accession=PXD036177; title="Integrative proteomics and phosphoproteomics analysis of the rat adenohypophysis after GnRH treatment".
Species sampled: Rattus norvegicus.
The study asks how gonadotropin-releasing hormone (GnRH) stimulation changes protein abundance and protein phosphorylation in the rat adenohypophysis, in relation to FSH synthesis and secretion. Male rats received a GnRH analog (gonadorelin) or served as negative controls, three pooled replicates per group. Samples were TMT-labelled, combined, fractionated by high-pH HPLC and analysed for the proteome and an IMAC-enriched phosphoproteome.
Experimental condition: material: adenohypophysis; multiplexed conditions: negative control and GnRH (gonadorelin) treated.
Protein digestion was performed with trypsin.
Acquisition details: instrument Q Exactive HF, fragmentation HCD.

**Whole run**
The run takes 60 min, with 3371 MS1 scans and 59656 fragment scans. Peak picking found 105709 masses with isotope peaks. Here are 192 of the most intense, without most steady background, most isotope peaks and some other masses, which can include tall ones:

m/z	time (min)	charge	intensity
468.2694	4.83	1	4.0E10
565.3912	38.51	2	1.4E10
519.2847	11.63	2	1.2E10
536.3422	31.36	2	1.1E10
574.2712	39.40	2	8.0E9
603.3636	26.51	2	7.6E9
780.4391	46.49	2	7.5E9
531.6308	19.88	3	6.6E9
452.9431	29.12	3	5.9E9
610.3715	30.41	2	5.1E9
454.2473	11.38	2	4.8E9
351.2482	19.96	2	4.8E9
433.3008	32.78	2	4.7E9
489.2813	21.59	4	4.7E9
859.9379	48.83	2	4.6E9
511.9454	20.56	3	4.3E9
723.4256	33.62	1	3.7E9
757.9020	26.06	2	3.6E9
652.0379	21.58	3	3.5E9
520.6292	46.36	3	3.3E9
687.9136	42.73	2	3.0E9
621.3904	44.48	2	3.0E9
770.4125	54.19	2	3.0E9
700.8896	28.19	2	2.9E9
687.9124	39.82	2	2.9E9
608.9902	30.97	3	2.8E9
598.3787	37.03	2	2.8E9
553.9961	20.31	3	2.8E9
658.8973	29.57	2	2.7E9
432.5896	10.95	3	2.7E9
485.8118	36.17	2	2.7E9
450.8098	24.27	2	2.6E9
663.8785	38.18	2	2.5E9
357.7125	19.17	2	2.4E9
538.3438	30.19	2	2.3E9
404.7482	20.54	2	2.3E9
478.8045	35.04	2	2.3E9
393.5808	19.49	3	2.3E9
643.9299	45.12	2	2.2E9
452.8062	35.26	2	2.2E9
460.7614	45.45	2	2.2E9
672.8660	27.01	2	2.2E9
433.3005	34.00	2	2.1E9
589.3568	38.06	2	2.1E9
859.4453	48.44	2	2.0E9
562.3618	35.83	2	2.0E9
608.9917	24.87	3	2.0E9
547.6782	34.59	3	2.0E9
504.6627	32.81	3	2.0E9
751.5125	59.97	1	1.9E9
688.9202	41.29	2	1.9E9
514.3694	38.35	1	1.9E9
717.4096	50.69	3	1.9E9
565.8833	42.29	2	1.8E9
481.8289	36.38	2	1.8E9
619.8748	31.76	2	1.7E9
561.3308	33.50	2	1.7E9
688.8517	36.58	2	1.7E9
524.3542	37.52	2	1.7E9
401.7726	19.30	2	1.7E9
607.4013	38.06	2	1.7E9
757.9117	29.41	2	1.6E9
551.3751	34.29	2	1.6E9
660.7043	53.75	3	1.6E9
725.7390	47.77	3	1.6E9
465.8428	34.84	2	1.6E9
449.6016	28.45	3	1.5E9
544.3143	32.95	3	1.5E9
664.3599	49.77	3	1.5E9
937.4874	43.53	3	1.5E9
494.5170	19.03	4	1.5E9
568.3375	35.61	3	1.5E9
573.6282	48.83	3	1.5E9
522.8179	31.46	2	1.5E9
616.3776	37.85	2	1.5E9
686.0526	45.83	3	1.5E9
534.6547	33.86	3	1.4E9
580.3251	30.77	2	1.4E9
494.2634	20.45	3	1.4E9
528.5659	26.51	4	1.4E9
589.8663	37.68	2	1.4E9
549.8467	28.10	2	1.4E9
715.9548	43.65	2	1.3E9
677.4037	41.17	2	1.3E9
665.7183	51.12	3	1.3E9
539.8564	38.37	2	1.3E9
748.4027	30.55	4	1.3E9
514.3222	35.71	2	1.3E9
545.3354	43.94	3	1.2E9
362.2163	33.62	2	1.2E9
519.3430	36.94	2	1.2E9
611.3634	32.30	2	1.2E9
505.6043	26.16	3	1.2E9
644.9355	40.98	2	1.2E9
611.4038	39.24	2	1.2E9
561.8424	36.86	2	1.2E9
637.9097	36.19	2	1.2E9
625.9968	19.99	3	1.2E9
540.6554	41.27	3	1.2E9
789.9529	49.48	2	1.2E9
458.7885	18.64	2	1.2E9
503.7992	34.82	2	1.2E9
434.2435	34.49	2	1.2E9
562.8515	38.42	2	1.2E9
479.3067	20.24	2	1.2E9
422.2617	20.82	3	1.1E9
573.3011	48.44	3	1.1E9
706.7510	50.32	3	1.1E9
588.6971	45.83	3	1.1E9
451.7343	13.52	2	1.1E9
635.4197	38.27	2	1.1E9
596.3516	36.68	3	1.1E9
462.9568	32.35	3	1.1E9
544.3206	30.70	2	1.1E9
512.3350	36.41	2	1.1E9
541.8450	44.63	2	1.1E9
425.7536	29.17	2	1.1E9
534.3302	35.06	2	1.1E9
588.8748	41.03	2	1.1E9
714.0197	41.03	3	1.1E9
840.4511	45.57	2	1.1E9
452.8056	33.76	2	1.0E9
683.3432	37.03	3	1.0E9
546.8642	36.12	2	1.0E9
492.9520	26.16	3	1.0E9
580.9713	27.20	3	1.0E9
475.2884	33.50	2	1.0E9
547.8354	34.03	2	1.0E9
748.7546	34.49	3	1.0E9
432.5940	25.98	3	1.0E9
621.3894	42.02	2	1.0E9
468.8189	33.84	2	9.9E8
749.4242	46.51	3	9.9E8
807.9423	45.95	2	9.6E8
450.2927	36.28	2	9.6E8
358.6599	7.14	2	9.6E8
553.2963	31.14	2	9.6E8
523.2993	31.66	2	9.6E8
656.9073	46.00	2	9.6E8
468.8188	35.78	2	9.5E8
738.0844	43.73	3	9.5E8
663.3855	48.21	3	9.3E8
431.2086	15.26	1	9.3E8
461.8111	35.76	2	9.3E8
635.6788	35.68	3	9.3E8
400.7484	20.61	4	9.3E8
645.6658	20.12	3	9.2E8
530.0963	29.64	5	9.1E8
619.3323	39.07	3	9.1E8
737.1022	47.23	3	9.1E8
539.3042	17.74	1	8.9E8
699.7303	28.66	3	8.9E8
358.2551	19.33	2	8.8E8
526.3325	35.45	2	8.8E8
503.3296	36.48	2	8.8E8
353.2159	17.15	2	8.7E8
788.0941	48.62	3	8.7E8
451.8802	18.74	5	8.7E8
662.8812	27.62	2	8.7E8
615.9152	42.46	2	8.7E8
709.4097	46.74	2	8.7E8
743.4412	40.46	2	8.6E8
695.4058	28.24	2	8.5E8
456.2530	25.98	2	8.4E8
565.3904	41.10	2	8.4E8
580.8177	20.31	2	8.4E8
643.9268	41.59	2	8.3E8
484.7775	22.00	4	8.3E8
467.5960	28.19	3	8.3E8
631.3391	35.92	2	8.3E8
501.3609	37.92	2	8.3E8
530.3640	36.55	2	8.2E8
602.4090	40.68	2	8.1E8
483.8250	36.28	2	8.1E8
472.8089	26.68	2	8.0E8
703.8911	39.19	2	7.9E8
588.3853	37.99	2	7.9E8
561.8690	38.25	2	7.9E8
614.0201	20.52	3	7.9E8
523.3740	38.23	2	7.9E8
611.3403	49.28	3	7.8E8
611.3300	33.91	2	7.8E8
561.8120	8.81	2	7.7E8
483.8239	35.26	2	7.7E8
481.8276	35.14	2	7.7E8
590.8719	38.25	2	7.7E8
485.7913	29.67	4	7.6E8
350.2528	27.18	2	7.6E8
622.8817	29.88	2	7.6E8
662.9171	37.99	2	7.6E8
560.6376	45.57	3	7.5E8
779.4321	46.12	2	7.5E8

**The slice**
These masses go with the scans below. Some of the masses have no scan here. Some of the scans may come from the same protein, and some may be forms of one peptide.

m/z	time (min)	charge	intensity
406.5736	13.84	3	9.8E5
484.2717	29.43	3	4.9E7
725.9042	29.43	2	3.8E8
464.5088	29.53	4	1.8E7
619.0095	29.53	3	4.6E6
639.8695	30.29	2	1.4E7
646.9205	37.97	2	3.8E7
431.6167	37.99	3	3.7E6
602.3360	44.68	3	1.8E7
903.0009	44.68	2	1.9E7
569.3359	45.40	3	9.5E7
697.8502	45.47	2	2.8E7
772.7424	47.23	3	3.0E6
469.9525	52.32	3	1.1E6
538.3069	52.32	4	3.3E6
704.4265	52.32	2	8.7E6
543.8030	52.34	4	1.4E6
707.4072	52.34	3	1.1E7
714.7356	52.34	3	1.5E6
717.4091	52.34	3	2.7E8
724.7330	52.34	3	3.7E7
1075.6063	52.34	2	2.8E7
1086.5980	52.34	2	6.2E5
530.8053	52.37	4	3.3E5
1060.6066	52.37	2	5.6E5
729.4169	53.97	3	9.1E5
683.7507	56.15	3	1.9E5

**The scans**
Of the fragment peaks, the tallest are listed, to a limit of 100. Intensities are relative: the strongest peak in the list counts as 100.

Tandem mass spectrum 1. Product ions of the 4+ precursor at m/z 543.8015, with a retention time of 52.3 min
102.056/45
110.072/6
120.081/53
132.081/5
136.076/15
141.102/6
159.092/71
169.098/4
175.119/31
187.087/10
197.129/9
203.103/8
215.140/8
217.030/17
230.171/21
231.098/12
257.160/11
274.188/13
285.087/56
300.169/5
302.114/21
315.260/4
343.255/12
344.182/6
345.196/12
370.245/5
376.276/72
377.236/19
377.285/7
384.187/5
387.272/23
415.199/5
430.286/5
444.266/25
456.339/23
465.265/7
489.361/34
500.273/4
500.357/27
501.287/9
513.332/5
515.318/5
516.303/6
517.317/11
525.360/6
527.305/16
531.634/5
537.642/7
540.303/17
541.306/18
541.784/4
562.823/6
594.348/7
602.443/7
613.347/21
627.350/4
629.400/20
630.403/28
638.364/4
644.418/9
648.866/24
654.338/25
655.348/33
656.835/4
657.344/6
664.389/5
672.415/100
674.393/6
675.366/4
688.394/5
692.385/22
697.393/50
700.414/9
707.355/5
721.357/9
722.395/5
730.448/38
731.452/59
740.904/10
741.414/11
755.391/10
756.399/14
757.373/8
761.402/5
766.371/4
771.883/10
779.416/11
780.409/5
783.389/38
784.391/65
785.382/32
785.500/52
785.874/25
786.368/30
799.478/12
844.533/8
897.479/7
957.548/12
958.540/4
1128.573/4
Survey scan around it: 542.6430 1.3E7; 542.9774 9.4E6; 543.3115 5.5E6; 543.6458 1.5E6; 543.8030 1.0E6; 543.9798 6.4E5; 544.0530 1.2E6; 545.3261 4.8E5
Ions assigned: y_1 376.276, y_2 489.361, y_3 602.443, y_7++ 562.823, y_8++ 613.347, y_9++ 648.866, y_10++ 697.393, y_11++ 740.904, b_1 345.196, b_2 444.266, b_4 692.385, b_5 779.416, b_3-H2O 527.305, b_5-H2O 761.402, a_3 517.317, a_4 664.389, immonium E 102.056, immonium F 120.081, intact tag 230.171
Possible sequences: {"[TMT6plex]-DVTFSPATIEEELIK[TMT6plex] + a sodium ion in place of a proton (+21.982 Da) (site open)": "90%"}

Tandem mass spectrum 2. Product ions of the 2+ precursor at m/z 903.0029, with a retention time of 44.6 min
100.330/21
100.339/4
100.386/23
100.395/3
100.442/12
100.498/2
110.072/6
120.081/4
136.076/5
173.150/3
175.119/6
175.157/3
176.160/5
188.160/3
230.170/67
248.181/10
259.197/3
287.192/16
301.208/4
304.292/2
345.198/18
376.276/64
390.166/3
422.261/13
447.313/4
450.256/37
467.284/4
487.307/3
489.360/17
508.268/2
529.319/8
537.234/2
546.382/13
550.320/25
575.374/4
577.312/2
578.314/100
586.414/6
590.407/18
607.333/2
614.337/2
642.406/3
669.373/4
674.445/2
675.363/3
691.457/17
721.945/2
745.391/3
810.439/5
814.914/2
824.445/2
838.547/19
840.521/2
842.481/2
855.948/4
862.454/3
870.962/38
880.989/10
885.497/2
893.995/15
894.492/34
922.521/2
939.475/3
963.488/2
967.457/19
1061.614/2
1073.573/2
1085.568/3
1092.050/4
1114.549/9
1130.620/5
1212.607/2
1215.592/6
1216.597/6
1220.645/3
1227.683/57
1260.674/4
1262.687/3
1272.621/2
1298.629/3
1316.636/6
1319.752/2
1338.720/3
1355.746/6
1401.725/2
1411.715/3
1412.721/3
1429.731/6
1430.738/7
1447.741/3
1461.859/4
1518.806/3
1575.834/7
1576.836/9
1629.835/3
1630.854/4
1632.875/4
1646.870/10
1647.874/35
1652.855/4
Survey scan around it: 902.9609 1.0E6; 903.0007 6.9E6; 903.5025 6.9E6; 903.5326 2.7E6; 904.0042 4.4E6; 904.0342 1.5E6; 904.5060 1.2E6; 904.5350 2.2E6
Ions assigned: y_1 376.276, y_2 489.360, y_3 590.407, y_4 691.457, y_7 1130.620, y_8 1227.683, y_9 1355.746, y_10 1518.806, b_1 287.192, b_2 450.256, b_3 578.314, b_4 675.363, b_7 1114.549, b_8 1215.592, b_9 1316.636, b_10 1429.731, y_9-NH3 1338.720, y_9-H2O++ 669.373, b_9-H2O 1298.629, b_10-H2O 1411.715, a_1 259.197, a_2 422.261, a_3 550.320, a_10 1401.725, prec-H2O++ 893.995, prec-NH3++ 894.492, PYE internal 390.166, PYEF internal 537.234, immonium F 120.081, immonium Y 136.076, intact tag 230.170, b_8 13C 1216.597, b_10-H2O 13C 1412.721, b_10 13C 1430.738
Possible sequences: {"[TMT6plex]-GYQPYEFTTLK[TMT6plex]": "99%"}

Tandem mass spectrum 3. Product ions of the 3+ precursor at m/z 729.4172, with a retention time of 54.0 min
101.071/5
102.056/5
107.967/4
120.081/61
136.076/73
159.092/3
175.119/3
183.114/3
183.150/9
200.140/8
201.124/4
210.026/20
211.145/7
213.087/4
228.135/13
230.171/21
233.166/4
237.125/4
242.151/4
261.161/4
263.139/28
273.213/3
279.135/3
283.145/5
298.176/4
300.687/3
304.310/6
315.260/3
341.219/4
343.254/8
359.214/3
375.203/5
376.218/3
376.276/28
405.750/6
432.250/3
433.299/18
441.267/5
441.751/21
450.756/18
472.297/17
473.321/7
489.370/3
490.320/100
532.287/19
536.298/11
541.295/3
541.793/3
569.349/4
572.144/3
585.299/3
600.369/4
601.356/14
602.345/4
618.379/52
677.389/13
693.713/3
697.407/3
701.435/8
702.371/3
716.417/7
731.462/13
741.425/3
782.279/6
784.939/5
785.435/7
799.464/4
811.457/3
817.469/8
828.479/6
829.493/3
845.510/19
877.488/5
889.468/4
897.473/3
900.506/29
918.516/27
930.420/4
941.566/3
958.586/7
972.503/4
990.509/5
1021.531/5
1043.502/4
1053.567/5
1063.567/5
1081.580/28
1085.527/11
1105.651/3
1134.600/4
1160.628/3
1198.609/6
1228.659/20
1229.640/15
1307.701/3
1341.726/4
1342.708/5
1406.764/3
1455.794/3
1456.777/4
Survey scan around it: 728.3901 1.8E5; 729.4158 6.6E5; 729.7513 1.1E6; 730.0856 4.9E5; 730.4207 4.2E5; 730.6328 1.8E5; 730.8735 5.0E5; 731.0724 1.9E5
Ions assigned: y_1 376.276, y_2 433.299, y_3 490.320, y_4 618.379, y_5 731.462, y_6 845.510, y_7 958.586, y_8 1105.651, b_1 343.254, b_2 472.297, b_3 569.349, b_4 716.417, b_5 817.469, b_6 918.516, b_7 1081.580, b_8 1228.659, b_9 1341.726, b_10 1455.794, y_4-H2O 600.369, y_4-NH3 601.356, y_6-NH3 828.479, y_7-NH3 941.566, b_5-H2O 799.464, b_6-H2O 900.506, b_7-H2O 1063.567, a_1 315.260, LN-CO internal 200.140, LN internal 228.135, FL-CO internal 233.166, LQ internal 242.151, FL internal 261.161, LNL internal 341.219, FLN internal 375.203, immonium Q 101.071, immonium E 102.056, immonium F 120.081, immonium Y 136.076, intact tag 230.171
Possible sequences: {"[TMT6plex]-IEPFTTYFLNLQGGK[TMT6plex]": "99%"}

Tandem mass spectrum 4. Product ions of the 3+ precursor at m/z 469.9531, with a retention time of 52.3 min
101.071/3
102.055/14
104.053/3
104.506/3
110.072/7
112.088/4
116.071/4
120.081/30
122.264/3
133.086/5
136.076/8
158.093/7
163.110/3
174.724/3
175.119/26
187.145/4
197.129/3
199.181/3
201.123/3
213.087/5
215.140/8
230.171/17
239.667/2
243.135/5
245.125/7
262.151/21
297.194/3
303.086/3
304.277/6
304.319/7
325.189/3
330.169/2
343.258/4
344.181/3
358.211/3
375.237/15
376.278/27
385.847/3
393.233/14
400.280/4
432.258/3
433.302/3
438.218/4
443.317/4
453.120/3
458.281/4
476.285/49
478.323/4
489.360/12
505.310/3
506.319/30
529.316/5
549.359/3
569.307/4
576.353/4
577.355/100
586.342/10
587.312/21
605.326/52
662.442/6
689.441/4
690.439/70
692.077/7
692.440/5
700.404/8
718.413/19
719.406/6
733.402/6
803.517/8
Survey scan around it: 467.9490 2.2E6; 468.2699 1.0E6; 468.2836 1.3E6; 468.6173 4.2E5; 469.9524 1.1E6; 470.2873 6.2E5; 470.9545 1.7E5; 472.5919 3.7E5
Ions assigned: y_1 175.119, y_2 262.151, y_3 375.237, y_4 476.285, y_5 605.326, y_6 718.413, b_1 393.233, b_2 506.319, b_3 577.355, b_4 690.439, b_5 803.517, y_1-NH3 158.093, y_2-NH3 245.125, y_3-NH3 358.211, y_5-H2O 587.312, y_6-H2O 700.404, a_2 478.323, a_3 549.359, a_4 662.442, TL-CO internal 187.145, TL-H2O internal 197.129, LS internal 201.123, TL internal 215.140, LE internal 243.135, LET internal 344.181, immonium E 102.055, immonium R-NH3 112.088, immonium Y 136.076, intact tag 230.171
Possible sequences: {"[TMT6plex]-YLALLETLSR": "99%"}

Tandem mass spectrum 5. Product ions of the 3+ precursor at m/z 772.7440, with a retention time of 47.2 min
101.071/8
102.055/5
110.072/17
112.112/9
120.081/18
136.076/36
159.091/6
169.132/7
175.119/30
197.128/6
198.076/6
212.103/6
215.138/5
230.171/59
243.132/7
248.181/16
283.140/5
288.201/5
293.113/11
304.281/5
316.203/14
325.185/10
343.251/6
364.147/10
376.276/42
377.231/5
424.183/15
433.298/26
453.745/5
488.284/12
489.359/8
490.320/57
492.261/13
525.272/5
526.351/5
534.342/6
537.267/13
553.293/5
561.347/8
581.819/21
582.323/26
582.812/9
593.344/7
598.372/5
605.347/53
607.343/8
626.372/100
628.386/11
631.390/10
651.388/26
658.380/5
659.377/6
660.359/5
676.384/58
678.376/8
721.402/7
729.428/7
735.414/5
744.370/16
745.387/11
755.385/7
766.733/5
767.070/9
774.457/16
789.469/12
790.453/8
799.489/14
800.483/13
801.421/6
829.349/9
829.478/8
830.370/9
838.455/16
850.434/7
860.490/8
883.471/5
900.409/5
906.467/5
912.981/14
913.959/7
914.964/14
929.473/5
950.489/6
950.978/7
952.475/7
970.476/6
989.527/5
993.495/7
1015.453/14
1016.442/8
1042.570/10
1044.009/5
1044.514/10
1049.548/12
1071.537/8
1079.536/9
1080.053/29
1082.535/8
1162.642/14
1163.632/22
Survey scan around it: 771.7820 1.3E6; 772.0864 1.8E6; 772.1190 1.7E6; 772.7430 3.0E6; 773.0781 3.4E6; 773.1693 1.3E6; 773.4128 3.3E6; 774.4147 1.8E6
Ions assigned: y_1 175.119, y_4 488.284, y_7 829.478, y_9++ 651.388, y_14++ 912.981, y_15++ 970.476, b_2 492.261, b_7 1015.453, b_9++ 744.370, b_12++ 914.964, b_13++ 950.489, b_15++ 1071.537, b_12-NH3++ 906.467, prec-H2O+++ 766.733, prec-NH3+++ 767.070, immonium E 102.055, immonium F 120.081, immonium Y 136.076, intact tag 230.171
Possible sequences: {"[TMT6plex]-FDSTGYDK[TMT6plex]DLVEALER": "90%"}

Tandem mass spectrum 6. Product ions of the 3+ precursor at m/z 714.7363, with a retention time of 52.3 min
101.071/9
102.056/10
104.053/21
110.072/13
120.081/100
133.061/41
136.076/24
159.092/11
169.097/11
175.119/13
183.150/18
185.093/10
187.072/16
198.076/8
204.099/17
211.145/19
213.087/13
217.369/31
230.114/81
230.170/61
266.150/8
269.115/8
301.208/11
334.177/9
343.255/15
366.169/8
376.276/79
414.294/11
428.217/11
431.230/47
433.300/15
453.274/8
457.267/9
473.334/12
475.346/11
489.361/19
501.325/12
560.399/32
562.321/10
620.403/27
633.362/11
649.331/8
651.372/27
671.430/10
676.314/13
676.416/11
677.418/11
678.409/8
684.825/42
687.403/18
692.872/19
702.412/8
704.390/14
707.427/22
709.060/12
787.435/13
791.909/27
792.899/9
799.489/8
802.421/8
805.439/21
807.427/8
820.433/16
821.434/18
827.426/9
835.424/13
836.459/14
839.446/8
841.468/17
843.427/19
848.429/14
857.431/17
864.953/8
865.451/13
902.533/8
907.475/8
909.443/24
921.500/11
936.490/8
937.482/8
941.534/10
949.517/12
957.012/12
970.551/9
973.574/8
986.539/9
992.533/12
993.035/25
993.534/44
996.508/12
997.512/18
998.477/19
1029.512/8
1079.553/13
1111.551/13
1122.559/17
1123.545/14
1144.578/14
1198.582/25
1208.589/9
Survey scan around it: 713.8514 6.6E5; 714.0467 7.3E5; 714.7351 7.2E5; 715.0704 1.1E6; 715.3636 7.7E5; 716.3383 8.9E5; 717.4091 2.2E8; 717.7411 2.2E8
Ions assigned: nothing assigned
Possible sequences: unidentified

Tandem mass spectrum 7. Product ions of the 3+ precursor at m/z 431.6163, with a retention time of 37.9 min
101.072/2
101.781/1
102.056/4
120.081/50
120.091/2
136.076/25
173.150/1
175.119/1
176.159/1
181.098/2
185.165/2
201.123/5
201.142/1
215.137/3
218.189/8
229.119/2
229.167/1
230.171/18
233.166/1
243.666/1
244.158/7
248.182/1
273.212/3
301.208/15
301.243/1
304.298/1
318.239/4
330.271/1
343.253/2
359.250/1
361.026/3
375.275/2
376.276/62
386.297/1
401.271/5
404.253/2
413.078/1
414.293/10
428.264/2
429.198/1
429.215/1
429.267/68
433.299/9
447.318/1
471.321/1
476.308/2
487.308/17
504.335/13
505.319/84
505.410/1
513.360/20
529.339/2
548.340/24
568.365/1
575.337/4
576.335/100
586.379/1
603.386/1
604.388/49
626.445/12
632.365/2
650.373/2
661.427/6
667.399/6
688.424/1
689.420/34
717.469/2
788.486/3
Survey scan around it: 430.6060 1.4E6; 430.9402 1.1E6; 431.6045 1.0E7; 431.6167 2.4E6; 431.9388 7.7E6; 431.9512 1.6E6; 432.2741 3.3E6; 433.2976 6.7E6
Ions assigned: y_1 376.276, y_2 504.335, y_3 667.399, b_1 301.208, b_2 414.293, b_3 513.360, b_4 626.445, y_1-NH3 359.250, y_2-NH3 487.308, y_2-NH3++ 244.158, y_3-NH3 650.373, a_1 273.212, a_2 386.297, immonium Q 101.072, immonium Y 136.076, intact tag 230.171
Possible sequences: {"[TMT6plex]-AIVLYQK[TMT6plex]": "99%"}

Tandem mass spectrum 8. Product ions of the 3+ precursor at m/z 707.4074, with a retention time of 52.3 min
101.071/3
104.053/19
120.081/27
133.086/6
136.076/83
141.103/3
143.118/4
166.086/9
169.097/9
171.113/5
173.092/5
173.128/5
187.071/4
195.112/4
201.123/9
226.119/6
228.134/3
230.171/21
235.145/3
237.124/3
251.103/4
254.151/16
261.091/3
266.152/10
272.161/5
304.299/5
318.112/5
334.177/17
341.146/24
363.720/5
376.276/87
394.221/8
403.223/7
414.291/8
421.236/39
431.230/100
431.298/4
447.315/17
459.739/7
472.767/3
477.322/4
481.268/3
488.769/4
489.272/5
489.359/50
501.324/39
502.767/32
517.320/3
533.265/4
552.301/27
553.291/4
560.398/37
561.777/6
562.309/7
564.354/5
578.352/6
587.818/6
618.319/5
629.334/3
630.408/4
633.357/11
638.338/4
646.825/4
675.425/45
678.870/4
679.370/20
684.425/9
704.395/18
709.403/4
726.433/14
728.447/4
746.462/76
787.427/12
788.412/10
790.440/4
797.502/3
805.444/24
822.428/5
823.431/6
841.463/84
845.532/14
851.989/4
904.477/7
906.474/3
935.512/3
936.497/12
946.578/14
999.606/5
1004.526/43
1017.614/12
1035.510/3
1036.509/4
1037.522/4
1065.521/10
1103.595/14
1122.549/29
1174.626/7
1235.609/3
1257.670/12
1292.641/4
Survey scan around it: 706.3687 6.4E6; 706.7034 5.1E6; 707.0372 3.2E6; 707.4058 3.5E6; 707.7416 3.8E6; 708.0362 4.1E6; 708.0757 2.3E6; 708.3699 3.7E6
Ions assigned: y_1 376.276, y_2 489.359, y_3 560.398, y_4 675.425, y_5 746.462, y_6 845.532, y_7 946.578, y_8 1017.614, b_2 414.291, b_3 501.324, b_5 726.433, b_6 841.463, b_7 1004.526, b_8 1103.595, b_9 1174.626, y_5-H2O 728.447, y_8-H2O 999.606, b_5-NH3 709.403, b_10-H2O 1257.670, VA-CO internal 143.118, VA internal 171.113, AT internal 173.092, LS-CO internal 173.128, AD internal 187.071, LS internal 201.123, PQ internal 226.119, VAT-H2O internal 254.151, VAT internal 272.161, YVA internal 334.177, PQD internal 341.146, immonium Q 101.071, immonium Y 136.076, intact tag 230.171
Possible sequences: {"[TMT6plex]-ALSPQDYVATVADALK[TMT6plex]": "99%"}
Apparently also in the isolation window: [TMT6plex]-SLSLC[Carbamidomethyl]NMFLDEMAK[TMT6plex]/3 at m/z 706.37, with y_2 447.315, b_3 517.320, y_3 578.352, b_4 630.408, b_5 790.440, y_5 822.428, b_6 904.477, y_6 935.512

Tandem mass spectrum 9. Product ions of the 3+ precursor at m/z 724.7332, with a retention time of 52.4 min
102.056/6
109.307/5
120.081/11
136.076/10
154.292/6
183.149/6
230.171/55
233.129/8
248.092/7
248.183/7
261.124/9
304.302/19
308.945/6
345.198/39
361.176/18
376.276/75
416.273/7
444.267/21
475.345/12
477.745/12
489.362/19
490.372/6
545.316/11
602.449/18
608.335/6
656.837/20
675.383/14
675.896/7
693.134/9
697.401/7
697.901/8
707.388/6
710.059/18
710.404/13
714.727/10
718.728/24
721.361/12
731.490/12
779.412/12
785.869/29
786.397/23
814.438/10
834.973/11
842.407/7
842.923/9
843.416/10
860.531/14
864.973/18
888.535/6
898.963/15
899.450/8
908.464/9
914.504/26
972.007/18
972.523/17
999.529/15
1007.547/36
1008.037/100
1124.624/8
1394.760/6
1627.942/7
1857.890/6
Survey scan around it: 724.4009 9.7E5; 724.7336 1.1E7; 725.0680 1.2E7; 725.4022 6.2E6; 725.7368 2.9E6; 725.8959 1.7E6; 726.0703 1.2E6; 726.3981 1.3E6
Same neutral mass as scan 1, at another charge and at about the same time. The peaks in common include that scan's b_1, b_2, b_5, y_1, y_2, y_3 and y_10++.
Ions assigned: y_1 376.276, y_2 489.362, y_3 602.449, y_4 731.490, y_5 860.531, y_7 1124.624, y_10++ 697.401, y_12++ 814.438, y_13++ 864.973, y_14++ 914.504, b_1 345.198, b_2 444.267, b_3 545.316, b_5 779.412, a_2 416.273, prec-H2O+++ 718.728, immonium E 102.056, immonium F 120.081, intact tag 230.171, y_10++ 13C 697.901
Possible sequences: {"[TMT6plex]-DVTFSPATIEEELIK[TMT6plex] and a sodium ion in place of a proton (+21.982 Da), position not fixed by the fragments": "90%"}

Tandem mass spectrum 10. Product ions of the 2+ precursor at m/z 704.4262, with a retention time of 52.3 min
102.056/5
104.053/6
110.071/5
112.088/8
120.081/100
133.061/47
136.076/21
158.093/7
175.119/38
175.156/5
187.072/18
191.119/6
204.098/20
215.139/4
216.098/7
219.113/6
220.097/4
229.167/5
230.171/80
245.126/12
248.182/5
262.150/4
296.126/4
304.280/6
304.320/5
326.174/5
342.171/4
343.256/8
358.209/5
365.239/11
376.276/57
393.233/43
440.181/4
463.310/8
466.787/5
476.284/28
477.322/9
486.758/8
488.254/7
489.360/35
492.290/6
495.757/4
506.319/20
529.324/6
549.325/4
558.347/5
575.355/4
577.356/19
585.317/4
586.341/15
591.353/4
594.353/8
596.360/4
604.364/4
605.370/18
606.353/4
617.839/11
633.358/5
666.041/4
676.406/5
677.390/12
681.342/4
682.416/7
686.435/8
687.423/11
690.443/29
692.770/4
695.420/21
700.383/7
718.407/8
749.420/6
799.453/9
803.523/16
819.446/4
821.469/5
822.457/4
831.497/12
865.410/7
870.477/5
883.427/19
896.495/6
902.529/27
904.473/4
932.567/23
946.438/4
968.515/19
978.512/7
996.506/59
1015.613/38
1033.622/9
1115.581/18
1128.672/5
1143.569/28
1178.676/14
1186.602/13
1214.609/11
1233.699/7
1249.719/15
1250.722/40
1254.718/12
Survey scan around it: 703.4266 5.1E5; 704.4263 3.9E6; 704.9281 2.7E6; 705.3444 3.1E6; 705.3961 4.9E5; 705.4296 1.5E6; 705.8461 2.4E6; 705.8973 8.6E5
The same neutral mass as scan 4, at another charge and at about the same time. The peaks in common include that scan's b_2, b_3, b_4, b_5, y_1, y_2, y_4 and y_6.
Ions assigned: y_1 175.119, y_2 262.150, y_4 476.284, y_6 718.407, y_7 831.497, y_8 902.529, y_9 1015.613, b_1 393.233, b_2 506.319, b_3 577.356, b_4 690.443, b_5 803.523, b_6 932.567, b_7 1033.622, y_1-NH3 158.093, y_2-NH3 245.126, y_3-NH3 358.209, b_8-H2O 1128.672, a_1 365.239, prec-H2O++ 695.420, immonium E 102.056, immonium R-NH3 112.088, immonium Y 136.076, intact tag 230.171
Possible sequences: {"[TMT6plex]-YLALLETLSR": "99%"}

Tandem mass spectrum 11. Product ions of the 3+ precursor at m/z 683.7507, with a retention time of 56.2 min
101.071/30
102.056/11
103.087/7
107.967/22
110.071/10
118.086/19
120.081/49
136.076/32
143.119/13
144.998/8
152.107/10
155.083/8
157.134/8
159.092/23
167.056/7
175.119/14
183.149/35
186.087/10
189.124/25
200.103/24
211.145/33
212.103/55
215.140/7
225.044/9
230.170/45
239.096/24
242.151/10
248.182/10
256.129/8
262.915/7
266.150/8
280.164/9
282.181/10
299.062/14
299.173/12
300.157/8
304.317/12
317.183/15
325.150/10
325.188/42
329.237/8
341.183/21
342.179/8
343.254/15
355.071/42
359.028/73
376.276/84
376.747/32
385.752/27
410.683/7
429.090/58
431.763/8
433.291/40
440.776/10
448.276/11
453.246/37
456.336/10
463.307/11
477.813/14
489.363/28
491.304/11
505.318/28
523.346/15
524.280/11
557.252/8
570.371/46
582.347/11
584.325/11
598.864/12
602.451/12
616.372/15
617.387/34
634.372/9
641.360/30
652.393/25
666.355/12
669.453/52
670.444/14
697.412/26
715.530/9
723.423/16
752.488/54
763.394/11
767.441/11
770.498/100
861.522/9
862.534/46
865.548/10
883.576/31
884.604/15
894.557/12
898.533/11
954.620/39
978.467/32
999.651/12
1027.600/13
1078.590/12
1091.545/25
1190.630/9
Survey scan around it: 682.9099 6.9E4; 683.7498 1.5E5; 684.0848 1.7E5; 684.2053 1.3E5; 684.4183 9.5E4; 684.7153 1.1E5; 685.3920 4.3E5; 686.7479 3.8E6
Ions assigned: y_1 118.086, y_2 189.124, y_3 317.183, y_6 641.360, b_1 343.254, b_2 456.336, b_4 570.371, b_5 669.453, b_6 770.498, b_7 883.576, b_8 954.620, y_3-H2O 299.173, y_3-NH3 300.157, y_11-NH3 1078.590, b_6-H2O 752.488, LPN internal 325.188, QGGV internal 342.179, PNIQ internal 453.246, PNIQA internal 524.280, immonium Q 101.071, intact tag 230.170
Possible sequences: {"[TMT6plex]-LLGGVTIAQGGVLPNIQAV": "99%"}

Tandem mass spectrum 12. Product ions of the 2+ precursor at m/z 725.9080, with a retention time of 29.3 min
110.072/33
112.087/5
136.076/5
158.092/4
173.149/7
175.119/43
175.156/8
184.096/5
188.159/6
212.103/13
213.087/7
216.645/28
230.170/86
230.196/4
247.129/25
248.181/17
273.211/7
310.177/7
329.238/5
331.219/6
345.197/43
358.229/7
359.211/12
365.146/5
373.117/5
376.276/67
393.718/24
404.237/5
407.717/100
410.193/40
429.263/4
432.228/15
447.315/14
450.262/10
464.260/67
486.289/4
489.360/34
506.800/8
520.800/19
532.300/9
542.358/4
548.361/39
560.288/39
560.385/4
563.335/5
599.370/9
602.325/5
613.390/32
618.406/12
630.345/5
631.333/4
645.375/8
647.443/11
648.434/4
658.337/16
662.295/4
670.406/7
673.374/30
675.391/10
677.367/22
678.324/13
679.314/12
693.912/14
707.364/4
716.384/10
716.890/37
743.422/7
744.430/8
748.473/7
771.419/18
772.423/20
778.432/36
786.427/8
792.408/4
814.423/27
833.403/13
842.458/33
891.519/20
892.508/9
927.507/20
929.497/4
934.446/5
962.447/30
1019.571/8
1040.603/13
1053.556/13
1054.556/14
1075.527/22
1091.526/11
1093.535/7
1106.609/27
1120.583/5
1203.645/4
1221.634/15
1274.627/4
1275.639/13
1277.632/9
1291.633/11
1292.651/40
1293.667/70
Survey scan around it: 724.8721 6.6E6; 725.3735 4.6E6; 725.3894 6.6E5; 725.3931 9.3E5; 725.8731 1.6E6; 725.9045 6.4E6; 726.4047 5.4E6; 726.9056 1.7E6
Ions assigned: y_1 376.276, y_2 489.360, y_3 618.406, y_4 778.432, y_5 891.519, y_6 1019.571, y_7 1106.609, b_1 345.197, b_2 432.228, b_3 560.288, b_4 673.374, b_5 833.403, b_6 962.447, b_7 1075.527, a_2 404.237, a_4 645.375, a_6 934.446, intact tag 230.170
Possible sequences: {"[TMT6plex]-DSQIC[Carbamidomethyl]ELK[TMT6plex]": "90%"}

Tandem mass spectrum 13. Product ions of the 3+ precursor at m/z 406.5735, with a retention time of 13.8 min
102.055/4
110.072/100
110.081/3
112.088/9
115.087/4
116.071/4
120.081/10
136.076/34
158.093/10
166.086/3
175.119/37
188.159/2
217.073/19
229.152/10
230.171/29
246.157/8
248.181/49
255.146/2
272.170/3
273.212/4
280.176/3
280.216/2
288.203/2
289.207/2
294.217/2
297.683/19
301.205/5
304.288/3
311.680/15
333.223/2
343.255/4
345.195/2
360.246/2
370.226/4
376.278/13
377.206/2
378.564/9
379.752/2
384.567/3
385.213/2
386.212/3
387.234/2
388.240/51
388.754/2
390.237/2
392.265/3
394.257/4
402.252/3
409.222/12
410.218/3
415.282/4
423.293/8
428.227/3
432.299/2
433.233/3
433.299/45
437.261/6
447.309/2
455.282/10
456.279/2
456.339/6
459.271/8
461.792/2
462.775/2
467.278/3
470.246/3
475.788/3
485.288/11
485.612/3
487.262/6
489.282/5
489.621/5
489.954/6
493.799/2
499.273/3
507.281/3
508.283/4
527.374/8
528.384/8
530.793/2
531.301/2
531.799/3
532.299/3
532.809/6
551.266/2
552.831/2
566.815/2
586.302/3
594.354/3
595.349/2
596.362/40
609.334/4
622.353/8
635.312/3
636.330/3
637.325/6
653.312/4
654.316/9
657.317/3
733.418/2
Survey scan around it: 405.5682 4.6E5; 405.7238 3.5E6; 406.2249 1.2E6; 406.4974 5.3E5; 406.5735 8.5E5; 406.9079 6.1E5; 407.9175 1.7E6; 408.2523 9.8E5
Ions assigned: y_1 376.278, y_2 433.299, y_3 596.362, y_4 733.418, b_1 301.205, b_2 388.240, b_3 485.288, b_4 622.353, b_4++ 311.680, b_2-H2O 370.226, b_3-H2O 467.278, a_1 273.212, a_2 360.246, a_4 594.354, immonium H 110.072, immonium Y 136.076, intact tag 230.171
Possible sequences: {"[TMT6plex]-ASPHYGK[TMT6plex]": "99%"}

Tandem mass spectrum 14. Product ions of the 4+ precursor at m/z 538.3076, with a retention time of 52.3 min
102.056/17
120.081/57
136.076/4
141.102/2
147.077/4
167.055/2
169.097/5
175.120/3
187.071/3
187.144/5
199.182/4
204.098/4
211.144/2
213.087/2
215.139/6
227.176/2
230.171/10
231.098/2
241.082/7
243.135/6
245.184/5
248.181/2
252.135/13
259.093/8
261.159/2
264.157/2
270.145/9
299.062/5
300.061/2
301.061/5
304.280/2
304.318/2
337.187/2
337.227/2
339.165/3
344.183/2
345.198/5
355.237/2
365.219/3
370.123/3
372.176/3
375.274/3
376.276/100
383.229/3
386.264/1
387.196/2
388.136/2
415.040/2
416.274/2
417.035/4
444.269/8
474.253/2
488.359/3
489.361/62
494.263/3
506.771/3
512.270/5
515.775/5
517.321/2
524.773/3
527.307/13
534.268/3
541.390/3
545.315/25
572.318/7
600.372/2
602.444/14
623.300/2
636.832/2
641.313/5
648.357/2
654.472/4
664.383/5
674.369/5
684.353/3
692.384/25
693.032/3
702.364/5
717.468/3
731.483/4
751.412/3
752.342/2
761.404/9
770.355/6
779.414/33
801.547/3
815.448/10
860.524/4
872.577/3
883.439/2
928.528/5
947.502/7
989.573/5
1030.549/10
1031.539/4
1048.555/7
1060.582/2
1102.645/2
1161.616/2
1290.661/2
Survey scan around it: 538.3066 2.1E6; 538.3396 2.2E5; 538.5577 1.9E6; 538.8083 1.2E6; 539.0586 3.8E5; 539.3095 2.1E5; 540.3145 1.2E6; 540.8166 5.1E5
Compared with scan 1, this peptide measures about 21.98 Da lighter. Recurring here: scan 1's b_1, b_2, b_4, b_5, y_1, y_2 and y_3.
Ions assigned: y_1 376.276, y_2 489.361, y_2++ 245.184, y_3 602.444, y_4 731.483, y_5 860.524, y_6 989.573, y_7 1102.645, b_1 345.198, b_2 444.269, b_3 545.315, b_4 692.384, b_5 779.414, b_7 947.502, b_8 1048.555, b_10 1290.661, b_3-H2O 527.307, b_4-H2O 674.369, b_5-H2O 761.404, b_8-H2O 1030.549, a_2 416.274, a_3 517.321, a_4 664.383, PA-CO internal 141.102, PA internal 169.097, TI-CO internal 187.144, LI-CO internal 199.182, TI internal 215.139, LI internal 227.176, EE-CO internal 231.098, EE-H2O internal 241.082, IE internal 243.135, PAT-H2O internal 252.135, EE internal 259.093, PAT internal 270.145, TIE internal 344.183, EEE-H2O internal 370.123, IEE internal 372.176, PATI internal 383.229, EEE internal 388.136, PATIE internal 512.270, PATIEE internal 641.313, immonium E 102.056, immonium F 120.081, intact tag 230.171
Possible sequences: {"[TMT6plex]-DVTFSPATIEEELIK[TMT6plex]": "99%"}

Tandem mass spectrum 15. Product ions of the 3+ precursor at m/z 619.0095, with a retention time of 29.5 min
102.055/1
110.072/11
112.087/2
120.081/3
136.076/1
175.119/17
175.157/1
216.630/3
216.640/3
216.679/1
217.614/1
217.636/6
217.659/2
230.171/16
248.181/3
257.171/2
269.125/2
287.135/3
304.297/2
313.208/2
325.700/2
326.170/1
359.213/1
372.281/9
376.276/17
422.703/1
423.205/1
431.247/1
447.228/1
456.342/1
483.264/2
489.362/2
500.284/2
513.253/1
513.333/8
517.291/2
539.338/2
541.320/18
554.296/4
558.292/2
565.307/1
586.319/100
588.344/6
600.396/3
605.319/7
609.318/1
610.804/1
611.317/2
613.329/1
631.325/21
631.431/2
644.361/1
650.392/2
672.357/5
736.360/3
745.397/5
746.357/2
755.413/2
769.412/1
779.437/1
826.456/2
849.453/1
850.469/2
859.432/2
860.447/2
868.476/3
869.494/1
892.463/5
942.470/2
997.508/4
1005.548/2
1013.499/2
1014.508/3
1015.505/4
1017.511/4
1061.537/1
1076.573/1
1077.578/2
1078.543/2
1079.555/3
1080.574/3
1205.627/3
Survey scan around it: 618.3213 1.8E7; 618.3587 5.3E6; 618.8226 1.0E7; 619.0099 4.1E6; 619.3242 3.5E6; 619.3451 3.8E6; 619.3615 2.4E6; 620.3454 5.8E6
Ions assigned: y_1 376.276, y_2 513.333, y_2++ 257.171, y_3 650.392, y_3++ 325.700, y_4 779.437, y_5 850.469, b_5 745.397, b_6 892.463, b_7 1005.548, b_8 1076.573, b_9 1205.627, prec-NH3+++ 613.329, immonium E 102.055, immonium H 110.072, immonium F 120.081, intact tag 230.171
Possible sequences: {"[TMT6plex]-AESDLFLAEHHK[TMT6plex]": "98%"}

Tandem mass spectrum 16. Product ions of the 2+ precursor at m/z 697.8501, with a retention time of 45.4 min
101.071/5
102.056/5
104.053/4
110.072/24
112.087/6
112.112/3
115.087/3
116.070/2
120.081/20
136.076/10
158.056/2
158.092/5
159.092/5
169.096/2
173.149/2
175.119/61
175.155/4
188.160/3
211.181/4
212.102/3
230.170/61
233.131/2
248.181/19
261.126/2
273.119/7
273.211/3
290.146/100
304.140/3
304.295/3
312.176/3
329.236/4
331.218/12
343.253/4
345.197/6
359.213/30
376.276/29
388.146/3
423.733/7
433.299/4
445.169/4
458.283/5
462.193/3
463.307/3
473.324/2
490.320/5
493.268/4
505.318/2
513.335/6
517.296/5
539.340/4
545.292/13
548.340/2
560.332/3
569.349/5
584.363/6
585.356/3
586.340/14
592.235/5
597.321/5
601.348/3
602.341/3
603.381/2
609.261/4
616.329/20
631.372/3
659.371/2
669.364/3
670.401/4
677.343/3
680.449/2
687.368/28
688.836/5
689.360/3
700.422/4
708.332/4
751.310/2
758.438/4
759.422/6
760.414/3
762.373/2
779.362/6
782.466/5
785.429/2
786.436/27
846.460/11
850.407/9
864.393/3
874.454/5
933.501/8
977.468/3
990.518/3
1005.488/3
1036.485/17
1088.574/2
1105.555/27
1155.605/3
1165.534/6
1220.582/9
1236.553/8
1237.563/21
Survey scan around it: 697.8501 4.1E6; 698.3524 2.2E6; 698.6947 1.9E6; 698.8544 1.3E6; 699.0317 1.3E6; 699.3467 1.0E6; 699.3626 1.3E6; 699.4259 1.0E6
Ions assigned: y_1 175.119, y_2 290.146, y_4 462.193, y_5 609.261, y_6 708.332, y_7 779.362, y_8 850.407, y_9 1036.485, b_1 359.213, b_2 545.292, b_3 616.329, b_4 687.368, b_5 786.436, b_6 933.501, b_7 990.518, b_8 1105.555, b_9 1220.582, y_1-NH3 158.092, y_2-NH3 273.119, y_3-NH3 388.146, y_4-NH3 445.169, y_5-NH3 592.235, b_4-H2O 669.364, a_1 331.218, a_2 517.296, a_4 659.371, a_5 758.438, prec-H2O++ 688.836, immonium E 102.056, immonium R-NH3 112.087, immonium F 120.081, immonium W 159.092, intact tag 230.170
Possible sequences: {"[TMT6plex]-EWAAVFGDDR": "99%"}

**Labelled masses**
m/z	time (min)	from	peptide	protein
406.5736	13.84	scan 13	[TMT6plex]-ASPHYGK[TMT6plex]	Agpat4
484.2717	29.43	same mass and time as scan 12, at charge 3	[TMT6plex]-DSQIC[Carbamidomethyl]ELK[TMT6plex]	Manf (or a close relative)
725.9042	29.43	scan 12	[TMT6plex]-DSQIC[Carbamidomethyl]ELK[TMT6plex]	Manf (or a close relative)
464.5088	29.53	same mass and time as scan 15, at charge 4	[TMT6plex]-AESDLFLAEHHK[TMT6plex]	Lrba
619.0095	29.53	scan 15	[TMT6plex]-AESDLFLAEHHK[TMT6plex]	Lrba
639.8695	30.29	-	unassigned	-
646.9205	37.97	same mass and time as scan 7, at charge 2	[TMT6plex]-AIVLYQK[TMT6plex]	Ica1
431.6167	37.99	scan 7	[TMT6plex]-AIVLYQK[TMT6plex]	Ica1
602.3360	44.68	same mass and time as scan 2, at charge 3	[TMT6plex]-GYQPYEFTTLK[TMT6plex]	Ica1
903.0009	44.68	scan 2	[TMT6plex]-GYQPYEFTTLK[TMT6plex]	Ica1
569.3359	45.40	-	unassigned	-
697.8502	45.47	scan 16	[TMT6plex]-EWAAVFGDDR	Ica1
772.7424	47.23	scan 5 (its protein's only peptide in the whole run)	[TMT6plex]-FDSTGYDK[TMT6plex]DLVEALER	Katna1 (rests on one peptide)
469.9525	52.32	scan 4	[TMT6plex]-YLALLETLSR	Slc12a9
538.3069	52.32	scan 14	[TMT6plex]-DVTFSPATIEEELIK[TMT6plex]	Manf
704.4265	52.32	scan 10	[TMT6plex]-YLALLETLSR	Slc12a9
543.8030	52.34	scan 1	[TMT6plex]-DVTFSPATIEEELIK[TMT6plex] and a sodium ion in place of a proton (+21.982 Da), position not fixed by the fragments	Manf
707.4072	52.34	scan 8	[TMT6plex]-ALSPQDYVATVADALK[TMT6plex]	Slc12a9
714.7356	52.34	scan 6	unassigned	-
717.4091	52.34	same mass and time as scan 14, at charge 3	[TMT6plex]-DVTFSPATIEEELIK[TMT6plex]	Manf
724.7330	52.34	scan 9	[TMT6plex]-DVTFSPATIEEELIK[TMT6plex], carrying a sodium ion in place of a proton (+21.982 Da) at an undetermined site	Manf
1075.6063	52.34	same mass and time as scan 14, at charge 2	[TMT6plex]-DVTFSPATIEEELIK[TMT6plex]	Manf
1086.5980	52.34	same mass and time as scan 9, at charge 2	[TMT6plex]-DVTFSPATIEEELIK[TMT6plex] and a sodium ion in place of a proton (+21.982 Da), position not fixed by the fragments	Manf
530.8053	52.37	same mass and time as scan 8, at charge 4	[TMT6plex]-ALSPQDYVATVADALK[TMT6plex]	Slc12a9
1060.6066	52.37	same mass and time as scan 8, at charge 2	[TMT6plex]-ALSPQDYVATVADALK[TMT6plex]	Slc12a9
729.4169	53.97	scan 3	[TMT6plex]-IEPFTTYFLNLQGGK[TMT6plex]	Lrba
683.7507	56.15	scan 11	[TMT6plex]-LLGGVTIAQGGVLPNIQAV	H2ax

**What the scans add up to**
- Scans 1, 9, 12 and 14: 2 peptides of Mesencephalic astrocyte-derived neurotrophic factor (Manf, P0C5H9). These scans cover residues 45-59 and 110-117 of its 179 residues. 1 of the peptides could also come from a close relative.
- Scans 2, 7 and 16: 3 peptides of Islet cell autoantigen 1 (Ica1, Q63054). These scans cover residues 75-81, 257-267 and 390-399 of its 480 residues.
- Scans 3 and 15: 2 peptides of Lipopolysaccharide-responsive and beige-like anchor protein (Lrba, A0A0G2JYR4). These scans cover residues 394-405 and 2333-2347 of its 2883 residues.
- Scans 4, 8 and 10: 2 peptides of Solute carrier family 12 member 9 (Slc12a9, Q66HR0). These scans cover residues 677-692 and 886-895 of its 914 residues.